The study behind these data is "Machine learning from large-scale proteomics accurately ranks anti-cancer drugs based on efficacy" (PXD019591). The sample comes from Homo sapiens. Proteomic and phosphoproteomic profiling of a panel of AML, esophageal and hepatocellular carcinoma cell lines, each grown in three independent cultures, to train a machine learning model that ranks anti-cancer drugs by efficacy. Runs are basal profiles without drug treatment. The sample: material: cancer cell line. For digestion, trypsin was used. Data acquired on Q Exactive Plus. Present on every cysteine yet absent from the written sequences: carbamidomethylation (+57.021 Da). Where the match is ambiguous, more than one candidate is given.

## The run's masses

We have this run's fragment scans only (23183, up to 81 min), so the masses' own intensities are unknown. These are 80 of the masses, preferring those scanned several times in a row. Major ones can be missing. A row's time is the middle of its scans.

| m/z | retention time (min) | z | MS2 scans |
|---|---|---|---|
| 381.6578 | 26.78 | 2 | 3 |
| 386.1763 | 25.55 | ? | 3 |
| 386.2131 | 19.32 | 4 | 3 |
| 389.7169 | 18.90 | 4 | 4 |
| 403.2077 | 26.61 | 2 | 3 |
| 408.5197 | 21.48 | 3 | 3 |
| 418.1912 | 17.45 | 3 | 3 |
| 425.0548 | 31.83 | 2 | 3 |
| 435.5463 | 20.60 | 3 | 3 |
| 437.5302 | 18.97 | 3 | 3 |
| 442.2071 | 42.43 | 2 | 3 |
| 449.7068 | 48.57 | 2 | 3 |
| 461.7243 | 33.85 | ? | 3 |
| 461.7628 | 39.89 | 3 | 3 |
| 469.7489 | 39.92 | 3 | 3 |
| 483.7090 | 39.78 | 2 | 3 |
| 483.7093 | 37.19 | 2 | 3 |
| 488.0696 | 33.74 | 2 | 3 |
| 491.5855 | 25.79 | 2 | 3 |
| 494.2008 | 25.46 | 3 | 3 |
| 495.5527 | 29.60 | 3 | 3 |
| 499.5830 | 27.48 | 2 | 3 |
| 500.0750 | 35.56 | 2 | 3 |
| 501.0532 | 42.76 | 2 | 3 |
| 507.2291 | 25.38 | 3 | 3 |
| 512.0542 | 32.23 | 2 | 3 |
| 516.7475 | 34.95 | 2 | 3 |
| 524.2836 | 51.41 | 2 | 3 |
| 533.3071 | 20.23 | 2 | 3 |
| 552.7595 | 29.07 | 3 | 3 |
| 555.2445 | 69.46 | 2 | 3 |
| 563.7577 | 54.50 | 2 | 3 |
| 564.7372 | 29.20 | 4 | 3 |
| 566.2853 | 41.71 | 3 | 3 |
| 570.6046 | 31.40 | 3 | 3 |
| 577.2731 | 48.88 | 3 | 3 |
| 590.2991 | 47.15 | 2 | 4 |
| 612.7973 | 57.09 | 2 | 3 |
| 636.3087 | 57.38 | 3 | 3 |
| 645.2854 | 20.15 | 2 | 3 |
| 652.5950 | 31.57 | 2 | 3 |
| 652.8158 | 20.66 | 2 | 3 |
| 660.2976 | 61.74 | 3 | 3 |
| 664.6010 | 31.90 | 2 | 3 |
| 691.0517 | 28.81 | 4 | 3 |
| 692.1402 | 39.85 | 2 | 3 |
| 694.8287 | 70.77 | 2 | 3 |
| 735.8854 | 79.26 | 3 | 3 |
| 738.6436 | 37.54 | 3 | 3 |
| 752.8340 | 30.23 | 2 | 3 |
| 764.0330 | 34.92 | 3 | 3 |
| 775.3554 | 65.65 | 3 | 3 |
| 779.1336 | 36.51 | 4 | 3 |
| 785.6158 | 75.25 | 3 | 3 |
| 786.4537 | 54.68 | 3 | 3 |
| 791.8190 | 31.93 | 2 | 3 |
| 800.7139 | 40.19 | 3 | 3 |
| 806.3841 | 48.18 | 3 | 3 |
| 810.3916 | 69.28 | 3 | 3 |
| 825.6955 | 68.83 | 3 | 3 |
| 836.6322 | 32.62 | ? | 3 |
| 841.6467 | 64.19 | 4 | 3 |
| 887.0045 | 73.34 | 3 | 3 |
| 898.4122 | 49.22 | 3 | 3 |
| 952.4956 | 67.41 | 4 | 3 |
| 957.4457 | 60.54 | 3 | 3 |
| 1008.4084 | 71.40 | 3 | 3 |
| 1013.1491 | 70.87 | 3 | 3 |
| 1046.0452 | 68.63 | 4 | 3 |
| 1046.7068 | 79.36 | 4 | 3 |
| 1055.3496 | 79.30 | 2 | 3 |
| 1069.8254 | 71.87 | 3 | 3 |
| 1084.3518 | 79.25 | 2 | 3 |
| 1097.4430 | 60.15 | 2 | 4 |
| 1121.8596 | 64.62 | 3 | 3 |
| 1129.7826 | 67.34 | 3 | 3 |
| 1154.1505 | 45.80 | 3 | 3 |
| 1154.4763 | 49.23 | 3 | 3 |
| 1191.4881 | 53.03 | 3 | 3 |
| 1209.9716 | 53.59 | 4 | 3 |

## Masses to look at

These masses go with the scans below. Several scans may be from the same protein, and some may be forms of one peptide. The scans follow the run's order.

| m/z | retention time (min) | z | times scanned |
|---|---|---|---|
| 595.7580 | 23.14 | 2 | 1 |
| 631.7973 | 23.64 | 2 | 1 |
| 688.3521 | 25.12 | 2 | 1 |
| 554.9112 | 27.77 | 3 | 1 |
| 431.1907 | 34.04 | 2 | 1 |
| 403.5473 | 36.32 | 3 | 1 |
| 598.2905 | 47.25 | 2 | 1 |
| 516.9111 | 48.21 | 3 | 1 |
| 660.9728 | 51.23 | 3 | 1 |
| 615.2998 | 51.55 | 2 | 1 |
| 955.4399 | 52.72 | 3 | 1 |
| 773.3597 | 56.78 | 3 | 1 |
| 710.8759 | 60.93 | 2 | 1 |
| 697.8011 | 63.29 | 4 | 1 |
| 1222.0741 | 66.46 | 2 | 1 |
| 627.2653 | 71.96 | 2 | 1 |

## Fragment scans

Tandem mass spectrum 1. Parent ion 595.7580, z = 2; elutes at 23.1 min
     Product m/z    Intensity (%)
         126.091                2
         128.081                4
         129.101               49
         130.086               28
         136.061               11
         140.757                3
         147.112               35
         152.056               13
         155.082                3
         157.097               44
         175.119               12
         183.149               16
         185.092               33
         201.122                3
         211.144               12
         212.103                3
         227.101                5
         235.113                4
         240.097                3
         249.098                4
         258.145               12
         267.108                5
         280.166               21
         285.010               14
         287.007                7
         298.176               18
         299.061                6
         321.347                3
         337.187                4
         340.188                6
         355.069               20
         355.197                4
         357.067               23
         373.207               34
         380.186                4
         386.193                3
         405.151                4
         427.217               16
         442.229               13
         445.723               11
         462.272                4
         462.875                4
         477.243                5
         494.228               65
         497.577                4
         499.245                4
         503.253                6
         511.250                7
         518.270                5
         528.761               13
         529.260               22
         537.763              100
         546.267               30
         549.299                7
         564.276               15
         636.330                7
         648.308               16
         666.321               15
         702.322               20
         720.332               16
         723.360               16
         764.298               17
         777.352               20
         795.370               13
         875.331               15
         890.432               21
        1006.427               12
Peak annotations:
y(1)-H2O	129.101
y(1)-NH3	130.086
y(1)	147.112
a(2)	157.097
internal PL-CO	183.149
b(2)	185.092
internal PL	211.144
internal PE	227.101
internal EH-H2O	249.098
y(2)-H2O	258.145
internal EH	267.108
b(3)-H2O	280.166
b(3)	298.176
internal PLE	340.188
y(3)-H2O	355.197
y(3)	373.207
b(4)	427.217
y(4)-H3PO4	442.229
internal PLEH	477.243
y(9)-H3PO4 2+	503.253
y(5)-H3PO4	529.260
b(5)-H2O	546.267
b(5)	564.276
y(6)-H3PO4	666.321
b(7)-H3PO4	720.332
y(6)	764.298
y(7)-H3PO4	795.370
y(7)-H2O	875.331
y(8)	1006.427
Candidates: {"SPLEHSS(+79.97)PEK": "95%"}
From: Unconventional myosin-IXb (MYO9B, Q13459)

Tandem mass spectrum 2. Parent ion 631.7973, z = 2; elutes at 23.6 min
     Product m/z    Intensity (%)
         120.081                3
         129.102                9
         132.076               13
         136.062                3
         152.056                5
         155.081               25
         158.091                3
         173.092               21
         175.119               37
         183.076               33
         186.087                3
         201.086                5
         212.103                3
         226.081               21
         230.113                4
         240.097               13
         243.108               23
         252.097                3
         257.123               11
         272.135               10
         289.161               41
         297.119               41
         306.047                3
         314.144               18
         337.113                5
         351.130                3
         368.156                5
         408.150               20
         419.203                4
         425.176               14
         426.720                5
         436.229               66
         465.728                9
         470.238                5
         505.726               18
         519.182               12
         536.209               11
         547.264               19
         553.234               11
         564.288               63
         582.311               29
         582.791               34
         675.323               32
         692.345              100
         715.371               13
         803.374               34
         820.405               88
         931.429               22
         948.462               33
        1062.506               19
Peak annotations:
Imm-F	120.081
y(1)-NH3	158.091
a(2)	173.092
y(1)	175.119
b(2)-H2O	183.076
internal AN	186.087
b(2)	201.086
internal NQ	243.108
internal QQ	257.123
y(2)-NH3	272.135
y(2)	289.161
b(3)-H2O	297.119
internal ANQ	314.144
y(3)-NH3	419.203
b(4)-H2O	425.176
y(3)	436.229
y(4)-NH3	547.264
b(5)-H2O	553.234
y(4)	564.288
y(5)-NH3	675.323
y(5)	692.345
y(6)-NH3	803.374
y(6)	820.405
y(7)-NH3	931.429
y(7)	948.462
y(8)	1062.506
Candidates: {"EANQQQQFNR": "99%"}
From: Spectrin alpha chain, non-erythrocytic 1 (SPTAN1, Q13813)

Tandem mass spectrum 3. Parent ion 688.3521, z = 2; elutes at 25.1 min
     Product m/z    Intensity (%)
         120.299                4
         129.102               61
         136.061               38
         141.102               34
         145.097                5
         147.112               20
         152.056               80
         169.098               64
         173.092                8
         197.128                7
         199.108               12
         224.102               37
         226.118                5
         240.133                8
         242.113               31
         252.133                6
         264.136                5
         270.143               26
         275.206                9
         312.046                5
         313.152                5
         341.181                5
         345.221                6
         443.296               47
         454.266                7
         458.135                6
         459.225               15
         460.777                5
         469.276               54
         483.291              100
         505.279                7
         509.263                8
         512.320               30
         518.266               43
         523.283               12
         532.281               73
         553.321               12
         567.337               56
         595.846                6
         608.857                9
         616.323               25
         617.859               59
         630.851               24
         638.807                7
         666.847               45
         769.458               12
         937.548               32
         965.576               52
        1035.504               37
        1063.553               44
Peak annotations:
y(1)-H2O	129.102
a(2)	145.097
y(1)	147.112
b(2)	173.092
internal APA	240.133
b(3)-H2O	252.133
b(3)	270.143
y(2)	275.206
b(4)	341.181
y(10)-H3PO4 2+	469.276
b(6)	509.263
y(10) 2+	518.266
y(12)-H3PO4 2+	553.321
y(8)-H3PO4	769.458
y(10)-H3PO4	937.548
y(10)	1035.504
Candidates: {"TAPAPAATGS(+79.97)PVKK": "55%", "TAPAPAAT(+79.97)GSPVKK": "30%"}
Too few site-determining ions to place the modification firmly.
From: MYND-type zinc finger-containing chromatin reader ZMYND8 (ZMYND8, Q9ULU4)

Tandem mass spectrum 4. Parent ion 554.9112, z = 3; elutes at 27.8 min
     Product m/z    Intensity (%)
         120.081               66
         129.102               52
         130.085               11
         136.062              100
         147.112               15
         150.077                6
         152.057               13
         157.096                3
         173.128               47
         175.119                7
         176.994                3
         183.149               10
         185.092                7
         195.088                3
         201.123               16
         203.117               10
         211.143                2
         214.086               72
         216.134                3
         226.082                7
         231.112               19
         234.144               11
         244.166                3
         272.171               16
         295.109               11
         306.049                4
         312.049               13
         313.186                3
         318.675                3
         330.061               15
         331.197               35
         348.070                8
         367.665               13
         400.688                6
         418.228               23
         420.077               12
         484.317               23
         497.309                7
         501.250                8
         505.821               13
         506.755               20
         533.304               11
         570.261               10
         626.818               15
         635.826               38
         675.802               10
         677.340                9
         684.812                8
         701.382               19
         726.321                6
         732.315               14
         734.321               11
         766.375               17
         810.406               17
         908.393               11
Peak annotations:
Imm-F	120.081
y(1)-H2O	129.102
y(1)-NH3	130.085
y(1)	147.112
y(3)-H2O 2+	157.096
y(2)-H2O	216.134
b(2)-CH4SO	231.112
y(2)	234.144
b(2)	295.109
y(3)-H2O	313.186
y(3)	331.197
y(4)	418.228
y(12)-H3PO4 2+	635.826
y(12)-H2O 2+	675.802
y(12) 2+	684.812
y(7)	701.382
Candidates: {"FM(+15.99)EQSRS(+79.97)PSVSPSK": "75%", "FM(+15.99)EQS(+79.97)RSPSVSPSK": "15%"}
Too few site-determining ions to place the modification firmly.
From: Syndetin (VPS50, Q96JG6)

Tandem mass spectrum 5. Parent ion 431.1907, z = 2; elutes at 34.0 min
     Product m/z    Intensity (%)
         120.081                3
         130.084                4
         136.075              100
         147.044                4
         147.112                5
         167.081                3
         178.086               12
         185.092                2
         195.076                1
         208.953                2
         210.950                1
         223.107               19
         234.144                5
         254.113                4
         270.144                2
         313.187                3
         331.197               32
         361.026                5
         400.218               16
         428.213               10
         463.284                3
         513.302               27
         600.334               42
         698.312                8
Peak annotations:
y(1)-NH3	130.084
Imm-Y	136.075
y(1)	147.112
internal PS-H2O	167.081
internal PS	185.092
a(2)	223.107
y(2)	234.144
y(3)-H2O	313.187
y(3)	331.197
y(4)-H3PO4	400.218
y(5)-H3PO4	513.302
y(6)-H3PO4	600.334
y(6)	698.312
Candidates: {"YSLS(+79.97)PSK": "98%"}
From: E3 SUMO-protein ligase RanBP2 (RANBP2, P49792) (or a close relative)

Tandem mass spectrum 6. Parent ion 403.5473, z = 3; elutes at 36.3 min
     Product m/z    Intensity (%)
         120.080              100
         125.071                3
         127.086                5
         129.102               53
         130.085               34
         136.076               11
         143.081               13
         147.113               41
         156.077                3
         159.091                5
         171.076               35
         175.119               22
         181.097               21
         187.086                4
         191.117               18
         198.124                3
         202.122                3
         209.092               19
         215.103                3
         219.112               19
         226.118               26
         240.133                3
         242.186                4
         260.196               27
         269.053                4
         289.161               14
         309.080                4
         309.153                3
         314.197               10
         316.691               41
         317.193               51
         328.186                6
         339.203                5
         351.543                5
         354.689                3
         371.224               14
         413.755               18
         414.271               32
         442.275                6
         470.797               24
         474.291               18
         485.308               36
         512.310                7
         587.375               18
Peak annotations:
y(1)-H2O	129.102
y(1)-NH3	130.085
y(1)	147.113
b(2)-H3PO4	171.076
y(2)-H2O	242.186
y(2)	260.196
b(2)	269.053
y(8) 3+	314.197
internal LDV	328.186
y(7)-NH3 2+	413.755
y(8) 2+	470.797
y(4)	474.291
y(9)-H3PO4 2+	512.310
y(5)	587.375
Candidates: {"ST(+79.97)PQKLDVIK": "85%", "S(+79.97)TPQKLDVIK": "10%"}
Too few site-determining ions to place the modification firmly.
From: Serine/threonine-protein kinase Nek9 (NEK9, Q8TD19)

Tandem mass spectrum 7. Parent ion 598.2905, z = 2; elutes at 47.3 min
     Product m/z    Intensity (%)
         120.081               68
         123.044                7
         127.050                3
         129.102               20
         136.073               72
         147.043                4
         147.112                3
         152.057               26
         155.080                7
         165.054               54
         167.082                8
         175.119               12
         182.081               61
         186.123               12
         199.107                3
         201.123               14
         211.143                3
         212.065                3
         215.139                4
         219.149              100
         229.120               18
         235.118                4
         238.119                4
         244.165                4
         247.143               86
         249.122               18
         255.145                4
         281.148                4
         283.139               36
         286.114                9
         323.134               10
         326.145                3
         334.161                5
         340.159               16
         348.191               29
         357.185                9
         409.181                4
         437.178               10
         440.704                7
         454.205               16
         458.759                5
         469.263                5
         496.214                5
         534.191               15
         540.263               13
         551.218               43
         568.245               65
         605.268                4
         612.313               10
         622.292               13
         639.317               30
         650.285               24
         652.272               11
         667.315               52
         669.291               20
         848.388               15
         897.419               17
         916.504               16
Peak annotations: nothing assigned
Candidates: no peptide assigned

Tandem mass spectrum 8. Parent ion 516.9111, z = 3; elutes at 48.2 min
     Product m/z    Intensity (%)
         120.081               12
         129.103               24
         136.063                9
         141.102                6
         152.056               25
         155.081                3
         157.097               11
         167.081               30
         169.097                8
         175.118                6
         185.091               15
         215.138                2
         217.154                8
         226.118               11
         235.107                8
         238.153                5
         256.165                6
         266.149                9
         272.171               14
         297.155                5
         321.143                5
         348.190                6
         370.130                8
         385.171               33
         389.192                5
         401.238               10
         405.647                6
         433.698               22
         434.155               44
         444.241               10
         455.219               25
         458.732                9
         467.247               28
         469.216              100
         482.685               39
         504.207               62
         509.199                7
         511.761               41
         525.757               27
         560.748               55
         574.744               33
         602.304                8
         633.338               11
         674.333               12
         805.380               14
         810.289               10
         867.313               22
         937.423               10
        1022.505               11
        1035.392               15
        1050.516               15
Peak annotations:
internal PA-CO	141.102
internal GP	155.081
internal PS-CO	157.097
internal PS-H2O	167.081
internal PA	169.097
internal PS	185.091
y(2)	217.154
internal AGP	226.118
internal AGPA	297.155
b(5)-H3PO4 2+	321.143
b(5) 2+	370.130
b(7)-H3PO4 2+	385.171
b(3)-H3PO4	389.192
y(4)	401.238
b(6) 2+	405.647
b(8)-H3PO4 2+	433.698
b(7) 2+	434.155
b(9)-H3PO4 2+	469.216
b(8) 2+	482.685
b(9)-H2O 2+	509.199
b(10)-H3PO4 2+	525.757
b(10) 2+	574.744
b(6)	810.289
b(7)	867.313
b(9)-H3PO4	937.423
b(9)	1035.392
b(10)-H3PO4	1050.516
Candidates: {"RYS(+79.97)DHAGPAIPSVV": "99%"}
From: MAP/microtubule affinity-regulating kinase 3 (MARK3, P27448)

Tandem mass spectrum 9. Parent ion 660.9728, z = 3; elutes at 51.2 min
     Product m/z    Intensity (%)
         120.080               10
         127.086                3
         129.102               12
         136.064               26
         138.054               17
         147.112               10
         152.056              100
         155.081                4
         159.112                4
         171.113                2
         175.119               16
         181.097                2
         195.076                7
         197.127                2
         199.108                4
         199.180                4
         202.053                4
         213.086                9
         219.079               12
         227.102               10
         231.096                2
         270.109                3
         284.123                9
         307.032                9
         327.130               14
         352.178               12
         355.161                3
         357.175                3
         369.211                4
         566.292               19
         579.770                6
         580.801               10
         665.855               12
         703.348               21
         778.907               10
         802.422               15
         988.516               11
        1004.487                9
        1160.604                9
Peak annotations:
y(1)-H2O	129.102
y(1)	147.112
internal PEG	284.123
b(4)-H3PO4	327.130
y(7) 2+	352.178
y(6)	566.292
y(12) 2+	580.801
y(14) 2+	665.855
y(7)	703.348
y(16) 2+	778.907
y(8)	802.422
y(10)	988.516
y(12)	1160.604
Candidates: {"GGET(+79.97)PEGLATSVVHYGAGAK": "90%"}
From: Proline-rich protein 12 (PRR12, Q9ULL5)

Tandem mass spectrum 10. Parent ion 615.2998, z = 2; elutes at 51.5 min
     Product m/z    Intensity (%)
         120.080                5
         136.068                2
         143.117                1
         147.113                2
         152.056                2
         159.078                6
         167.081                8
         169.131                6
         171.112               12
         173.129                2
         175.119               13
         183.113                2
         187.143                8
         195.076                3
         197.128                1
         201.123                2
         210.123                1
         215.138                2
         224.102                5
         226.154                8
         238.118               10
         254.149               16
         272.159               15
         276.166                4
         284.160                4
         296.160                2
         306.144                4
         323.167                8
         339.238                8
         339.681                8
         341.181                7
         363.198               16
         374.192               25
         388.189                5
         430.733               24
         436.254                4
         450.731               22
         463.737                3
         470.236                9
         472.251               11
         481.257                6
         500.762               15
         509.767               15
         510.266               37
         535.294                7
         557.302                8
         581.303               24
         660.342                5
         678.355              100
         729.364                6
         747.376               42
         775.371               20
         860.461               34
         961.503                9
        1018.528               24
Peak annotations:
Imm-F	120.080
a(2)	143.117
internal GT	159.078
b(2)	171.112
y(1)	175.119
internal TL-CO	187.143
internal TL-H2O	197.128
internal TL	215.138
b(3)-H2O	254.149
b(3)	272.159
y(2)	276.166
internal AFS	306.144
y(6) 2+	339.681
y(3)	363.198
y(7)-H3PO4 2+	374.192
y(8)-H3PO4 2+	430.733
y(9)-H3PO4 2+	481.257
y(10)-H3PO4 2+	509.767
y(4)	510.266
y(5)	581.303
y(6)-H2O	660.342
y(6)	678.355
y(7)-H3PO4	747.376
y(8)-H3PO4	860.461
y(9)-H3PO4	961.503
y(10)-H3PO4	1018.528
Candidates: {"LGTLS(+79.97)PAFSTR": "99%"}
From: Staphylococcal nuclease domain-containing protein 1 (SND1, Q7KZF4)

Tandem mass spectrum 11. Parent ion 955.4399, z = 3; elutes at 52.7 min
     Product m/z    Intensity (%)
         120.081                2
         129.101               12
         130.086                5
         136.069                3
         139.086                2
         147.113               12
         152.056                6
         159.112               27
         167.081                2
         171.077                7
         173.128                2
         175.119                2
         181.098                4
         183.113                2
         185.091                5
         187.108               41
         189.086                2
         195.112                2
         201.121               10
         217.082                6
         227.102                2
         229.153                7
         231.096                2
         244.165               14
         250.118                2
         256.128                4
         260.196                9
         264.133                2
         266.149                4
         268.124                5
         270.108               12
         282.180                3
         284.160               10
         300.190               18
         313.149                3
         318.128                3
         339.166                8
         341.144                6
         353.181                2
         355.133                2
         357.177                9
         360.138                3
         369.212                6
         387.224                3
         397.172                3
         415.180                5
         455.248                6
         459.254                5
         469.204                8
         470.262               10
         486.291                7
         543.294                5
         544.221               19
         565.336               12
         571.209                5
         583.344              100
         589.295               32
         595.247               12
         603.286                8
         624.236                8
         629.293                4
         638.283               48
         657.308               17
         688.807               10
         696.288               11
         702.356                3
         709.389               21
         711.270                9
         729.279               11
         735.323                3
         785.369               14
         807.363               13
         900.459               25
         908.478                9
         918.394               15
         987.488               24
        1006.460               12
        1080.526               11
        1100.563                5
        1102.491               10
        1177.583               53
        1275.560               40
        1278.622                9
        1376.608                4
Peak annotations:
y(1)-H2O	129.101
y(1)-NH3	130.086
y(1)	147.113
a(2)	159.112
internal PS-H2O	167.081
internal ST-H2O	171.077
internal IS-CO	173.128
internal IS-H2O	183.113
internal PS	185.091
b(2)	187.108
internal ST	189.086
internal PP	195.112
internal IS	201.121
internal SE	217.082
internal PE	227.102
internal TE	231.096
internal TPG	256.128
y(2)	260.196
internal PGD	270.108
b(3)-H2O	282.180
b(3)	300.190
internal STE	318.128
internal PGDA	341.144
internal TEE	360.138
b(4)-H2O	369.212
b(4)	387.224
internal PSTE	415.180
internal PGDAQ	469.204
b(5)-H2O	470.262
y(4)	486.291
internal PSTEE	544.221
y(5)-H2O	565.336
y(5)	583.344
y(12)-H3PO4 2+	589.295
y(12) 2+	638.283
internal PSTEEI	657.308
y(13) 2+	688.807
y(7)-H3PO4	709.389
y(7)	807.363
y(9)-H3PO4	908.478
y(8)-NH3	918.394
y(9)	1006.460
y(11)-H3PO4	1080.526
y(12)-H3PO4	1177.583
y(12)	1275.560
y(13)-H3PO4	1278.622
y(13)	1376.608
Candidates: {"SVISTPSTEEIQSETPGDAQGS(+79.97)PPELK": "90%"}
From: Chromatin assembly factor 1 subunit B (CHAF1B, Q13112)

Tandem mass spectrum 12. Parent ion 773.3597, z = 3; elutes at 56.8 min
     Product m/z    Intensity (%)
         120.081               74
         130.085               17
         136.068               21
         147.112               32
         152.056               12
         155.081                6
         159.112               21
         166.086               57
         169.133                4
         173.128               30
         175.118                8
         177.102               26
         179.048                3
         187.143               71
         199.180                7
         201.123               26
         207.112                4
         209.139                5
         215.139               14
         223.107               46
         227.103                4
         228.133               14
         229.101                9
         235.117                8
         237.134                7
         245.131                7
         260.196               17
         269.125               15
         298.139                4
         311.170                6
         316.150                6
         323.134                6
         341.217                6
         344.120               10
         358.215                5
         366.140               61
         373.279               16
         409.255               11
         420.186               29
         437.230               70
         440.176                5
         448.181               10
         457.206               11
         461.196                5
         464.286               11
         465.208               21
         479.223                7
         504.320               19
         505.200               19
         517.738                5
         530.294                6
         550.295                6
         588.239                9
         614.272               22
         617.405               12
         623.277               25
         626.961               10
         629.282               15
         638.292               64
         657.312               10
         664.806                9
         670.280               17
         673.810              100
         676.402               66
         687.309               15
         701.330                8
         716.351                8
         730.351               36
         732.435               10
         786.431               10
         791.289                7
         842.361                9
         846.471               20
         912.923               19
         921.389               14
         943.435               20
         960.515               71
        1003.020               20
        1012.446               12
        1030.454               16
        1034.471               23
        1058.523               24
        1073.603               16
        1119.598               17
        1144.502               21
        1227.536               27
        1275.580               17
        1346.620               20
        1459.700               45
Peak annotations: nothing assigned
Candidates: unknown

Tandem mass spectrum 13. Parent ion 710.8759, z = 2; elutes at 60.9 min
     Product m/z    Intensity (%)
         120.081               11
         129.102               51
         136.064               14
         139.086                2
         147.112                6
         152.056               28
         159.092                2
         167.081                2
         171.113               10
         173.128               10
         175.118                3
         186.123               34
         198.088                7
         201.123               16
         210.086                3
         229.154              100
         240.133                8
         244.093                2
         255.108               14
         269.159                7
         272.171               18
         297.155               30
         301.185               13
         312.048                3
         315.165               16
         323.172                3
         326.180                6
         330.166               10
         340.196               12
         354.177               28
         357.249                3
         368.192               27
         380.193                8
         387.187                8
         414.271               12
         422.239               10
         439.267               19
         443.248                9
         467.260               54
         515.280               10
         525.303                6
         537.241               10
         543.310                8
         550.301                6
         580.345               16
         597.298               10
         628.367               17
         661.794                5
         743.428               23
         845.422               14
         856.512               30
Peak annotations:
b(2)	171.113
internal IS-CO	173.128
internal GK	186.123
internal IS	201.123
y(2)	229.154
b(4)-H3PO4	297.155
internal EGK	315.165
internal SLE	330.166
y(3)	357.249
b(5)-H3PO4	368.192
internal SLEG	387.187
y(4)	414.271
internal ISLE	443.248
b(6)-H3PO4	467.260
y(5)-H2O	525.303
y(5)	543.310
b(7)-H3PO4	580.345
y(7)	743.428
y(8)	856.512
Candidates: {"LGGS(+79.97)AVISLEGKPL": "99%"}
From: Cofilin-1 (CFL1, P23528)

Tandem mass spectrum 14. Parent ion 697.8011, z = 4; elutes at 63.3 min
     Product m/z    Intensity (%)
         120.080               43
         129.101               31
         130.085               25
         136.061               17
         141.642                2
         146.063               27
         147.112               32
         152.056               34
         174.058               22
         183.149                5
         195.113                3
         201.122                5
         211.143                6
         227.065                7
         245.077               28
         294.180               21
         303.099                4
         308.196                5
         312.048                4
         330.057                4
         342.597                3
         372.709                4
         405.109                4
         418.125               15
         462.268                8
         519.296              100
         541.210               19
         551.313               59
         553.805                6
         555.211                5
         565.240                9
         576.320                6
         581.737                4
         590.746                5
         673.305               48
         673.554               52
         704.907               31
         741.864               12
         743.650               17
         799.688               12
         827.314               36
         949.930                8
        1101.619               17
Peak annotations: nothing assigned
Candidates: unidentified

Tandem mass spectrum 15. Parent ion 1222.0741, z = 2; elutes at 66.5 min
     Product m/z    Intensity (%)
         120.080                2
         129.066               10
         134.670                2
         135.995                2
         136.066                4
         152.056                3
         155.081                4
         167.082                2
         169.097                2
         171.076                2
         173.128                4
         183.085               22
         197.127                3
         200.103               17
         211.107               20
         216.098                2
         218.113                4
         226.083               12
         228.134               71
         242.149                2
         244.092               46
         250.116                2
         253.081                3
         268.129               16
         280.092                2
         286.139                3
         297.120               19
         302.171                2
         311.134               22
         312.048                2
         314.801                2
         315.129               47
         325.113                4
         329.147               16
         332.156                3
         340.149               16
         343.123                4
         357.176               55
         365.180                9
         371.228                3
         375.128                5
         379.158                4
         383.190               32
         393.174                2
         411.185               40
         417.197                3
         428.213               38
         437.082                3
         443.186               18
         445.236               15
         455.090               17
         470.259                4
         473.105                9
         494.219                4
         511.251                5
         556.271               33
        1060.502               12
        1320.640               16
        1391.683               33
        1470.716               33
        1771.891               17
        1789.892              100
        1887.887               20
Peak annotations:
internal AQ	200.103
b(2)-NH3	211.107
internal NE-CO	216.098
internal NE-H2O	226.083
b(2)	228.134
internal NE	244.092
internal PST-H2O	268.129
internal PST	286.139
internal NEA-H2O	297.120
y(3)-H2O	302.171
internal EAQ-H2O	311.134
internal NEA	315.129
internal EAQ	329.147
b(3)-NH3	340.149
b(3)	357.176
b(4)-NH3	411.185
y(4)-H2O	417.197
b(4)	428.213
internal NEAQ	443.186
internal PSTIA	470.259
b(5)	556.271
y(12)-H3PO4	1320.640
y(13)-H3PO4	1391.683
y(17)-H3PO4	1789.892
y(17)	1887.887
Candidates: {"LNEAQPSTIATSMRDS(+79.97)LIDSLT": "35%", "LNEAQPSTIATS(+79.97)MRDSLIDSLT": "20%", "LNEAQPSTIATSMRDSLIDS(+79.97)LT": "20%", "LNEAQPSTIAT(+79.97)SMRDSLIDSLT": "5%"}
Too few site-determining ions to place the modification firmly.
From: Eukaryotic translation initiation factor 6 (EIF6, P56537)

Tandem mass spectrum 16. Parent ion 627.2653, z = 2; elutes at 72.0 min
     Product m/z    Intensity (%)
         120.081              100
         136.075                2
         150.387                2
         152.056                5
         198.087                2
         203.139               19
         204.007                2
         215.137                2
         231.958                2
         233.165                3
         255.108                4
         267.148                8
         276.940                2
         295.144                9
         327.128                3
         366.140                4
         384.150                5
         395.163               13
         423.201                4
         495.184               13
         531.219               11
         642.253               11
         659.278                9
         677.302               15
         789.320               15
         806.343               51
Peak annotations:
Imm-F	120.081
y(2)	203.139
a(2)	267.148
b(2)	295.144
b(3)	423.201
b(6)-H3PO4	677.302
b(7)-H3PO4	806.343
Candidates: {"FFQGS(+79.97)QEFLA": "99%"}
From: Zinc finger CCCH-type antiviral protein 1 (ZC3HAV1, Q7Z2W4)

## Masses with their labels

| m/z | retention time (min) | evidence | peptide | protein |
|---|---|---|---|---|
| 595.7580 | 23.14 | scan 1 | SPLEHSS(+79.97)PEK | MYO9B |
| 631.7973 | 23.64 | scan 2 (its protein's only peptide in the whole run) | EANQQQQFNR | SPTAN1 (rests on one peptide) |
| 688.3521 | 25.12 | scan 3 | TAPAPAATGS(+79.97)PVKK (site uncertain) | ZMYND8 |
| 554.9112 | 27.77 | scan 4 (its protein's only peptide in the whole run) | FM(+15.99)EQSRS(+79.97)PSVSPSK (site uncertain) | VPS50 (rests on one peptide) |
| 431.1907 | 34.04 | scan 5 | YSLS(+79.97)PSK | RANBP2 (or a close relative) |
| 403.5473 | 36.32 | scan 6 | ST(+79.97)PQKLDVIK (site uncertain) | NEK9 |
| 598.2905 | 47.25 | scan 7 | unassigned | - |
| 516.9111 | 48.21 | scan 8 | RYS(+79.97)DHAGPAIPSVV | MARK3 |
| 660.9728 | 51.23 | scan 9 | GGET(+79.97)PEGLATSVVHYGAGAK | PRR12 |
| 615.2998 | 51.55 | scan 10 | LGTLS(+79.97)PAFSTR | SND1 |
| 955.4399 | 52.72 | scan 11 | SVISTPSTEEIQSETPGDAQGS(+79.97)PPELK | CHAF1B |
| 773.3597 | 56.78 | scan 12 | unassigned | - |
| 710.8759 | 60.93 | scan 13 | LGGS(+79.97)AVISLEGKPL | CFL1 |
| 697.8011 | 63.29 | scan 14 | unassigned | - |
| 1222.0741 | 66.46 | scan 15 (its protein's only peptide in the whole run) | LNEAQPSTIATSMRDS(+79.97)LIDSLT (site uncertain) | EIF6 (rests on one peptide) |
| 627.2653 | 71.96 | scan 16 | FFQGS(+79.97)QEFLA | ZC3HAV1 |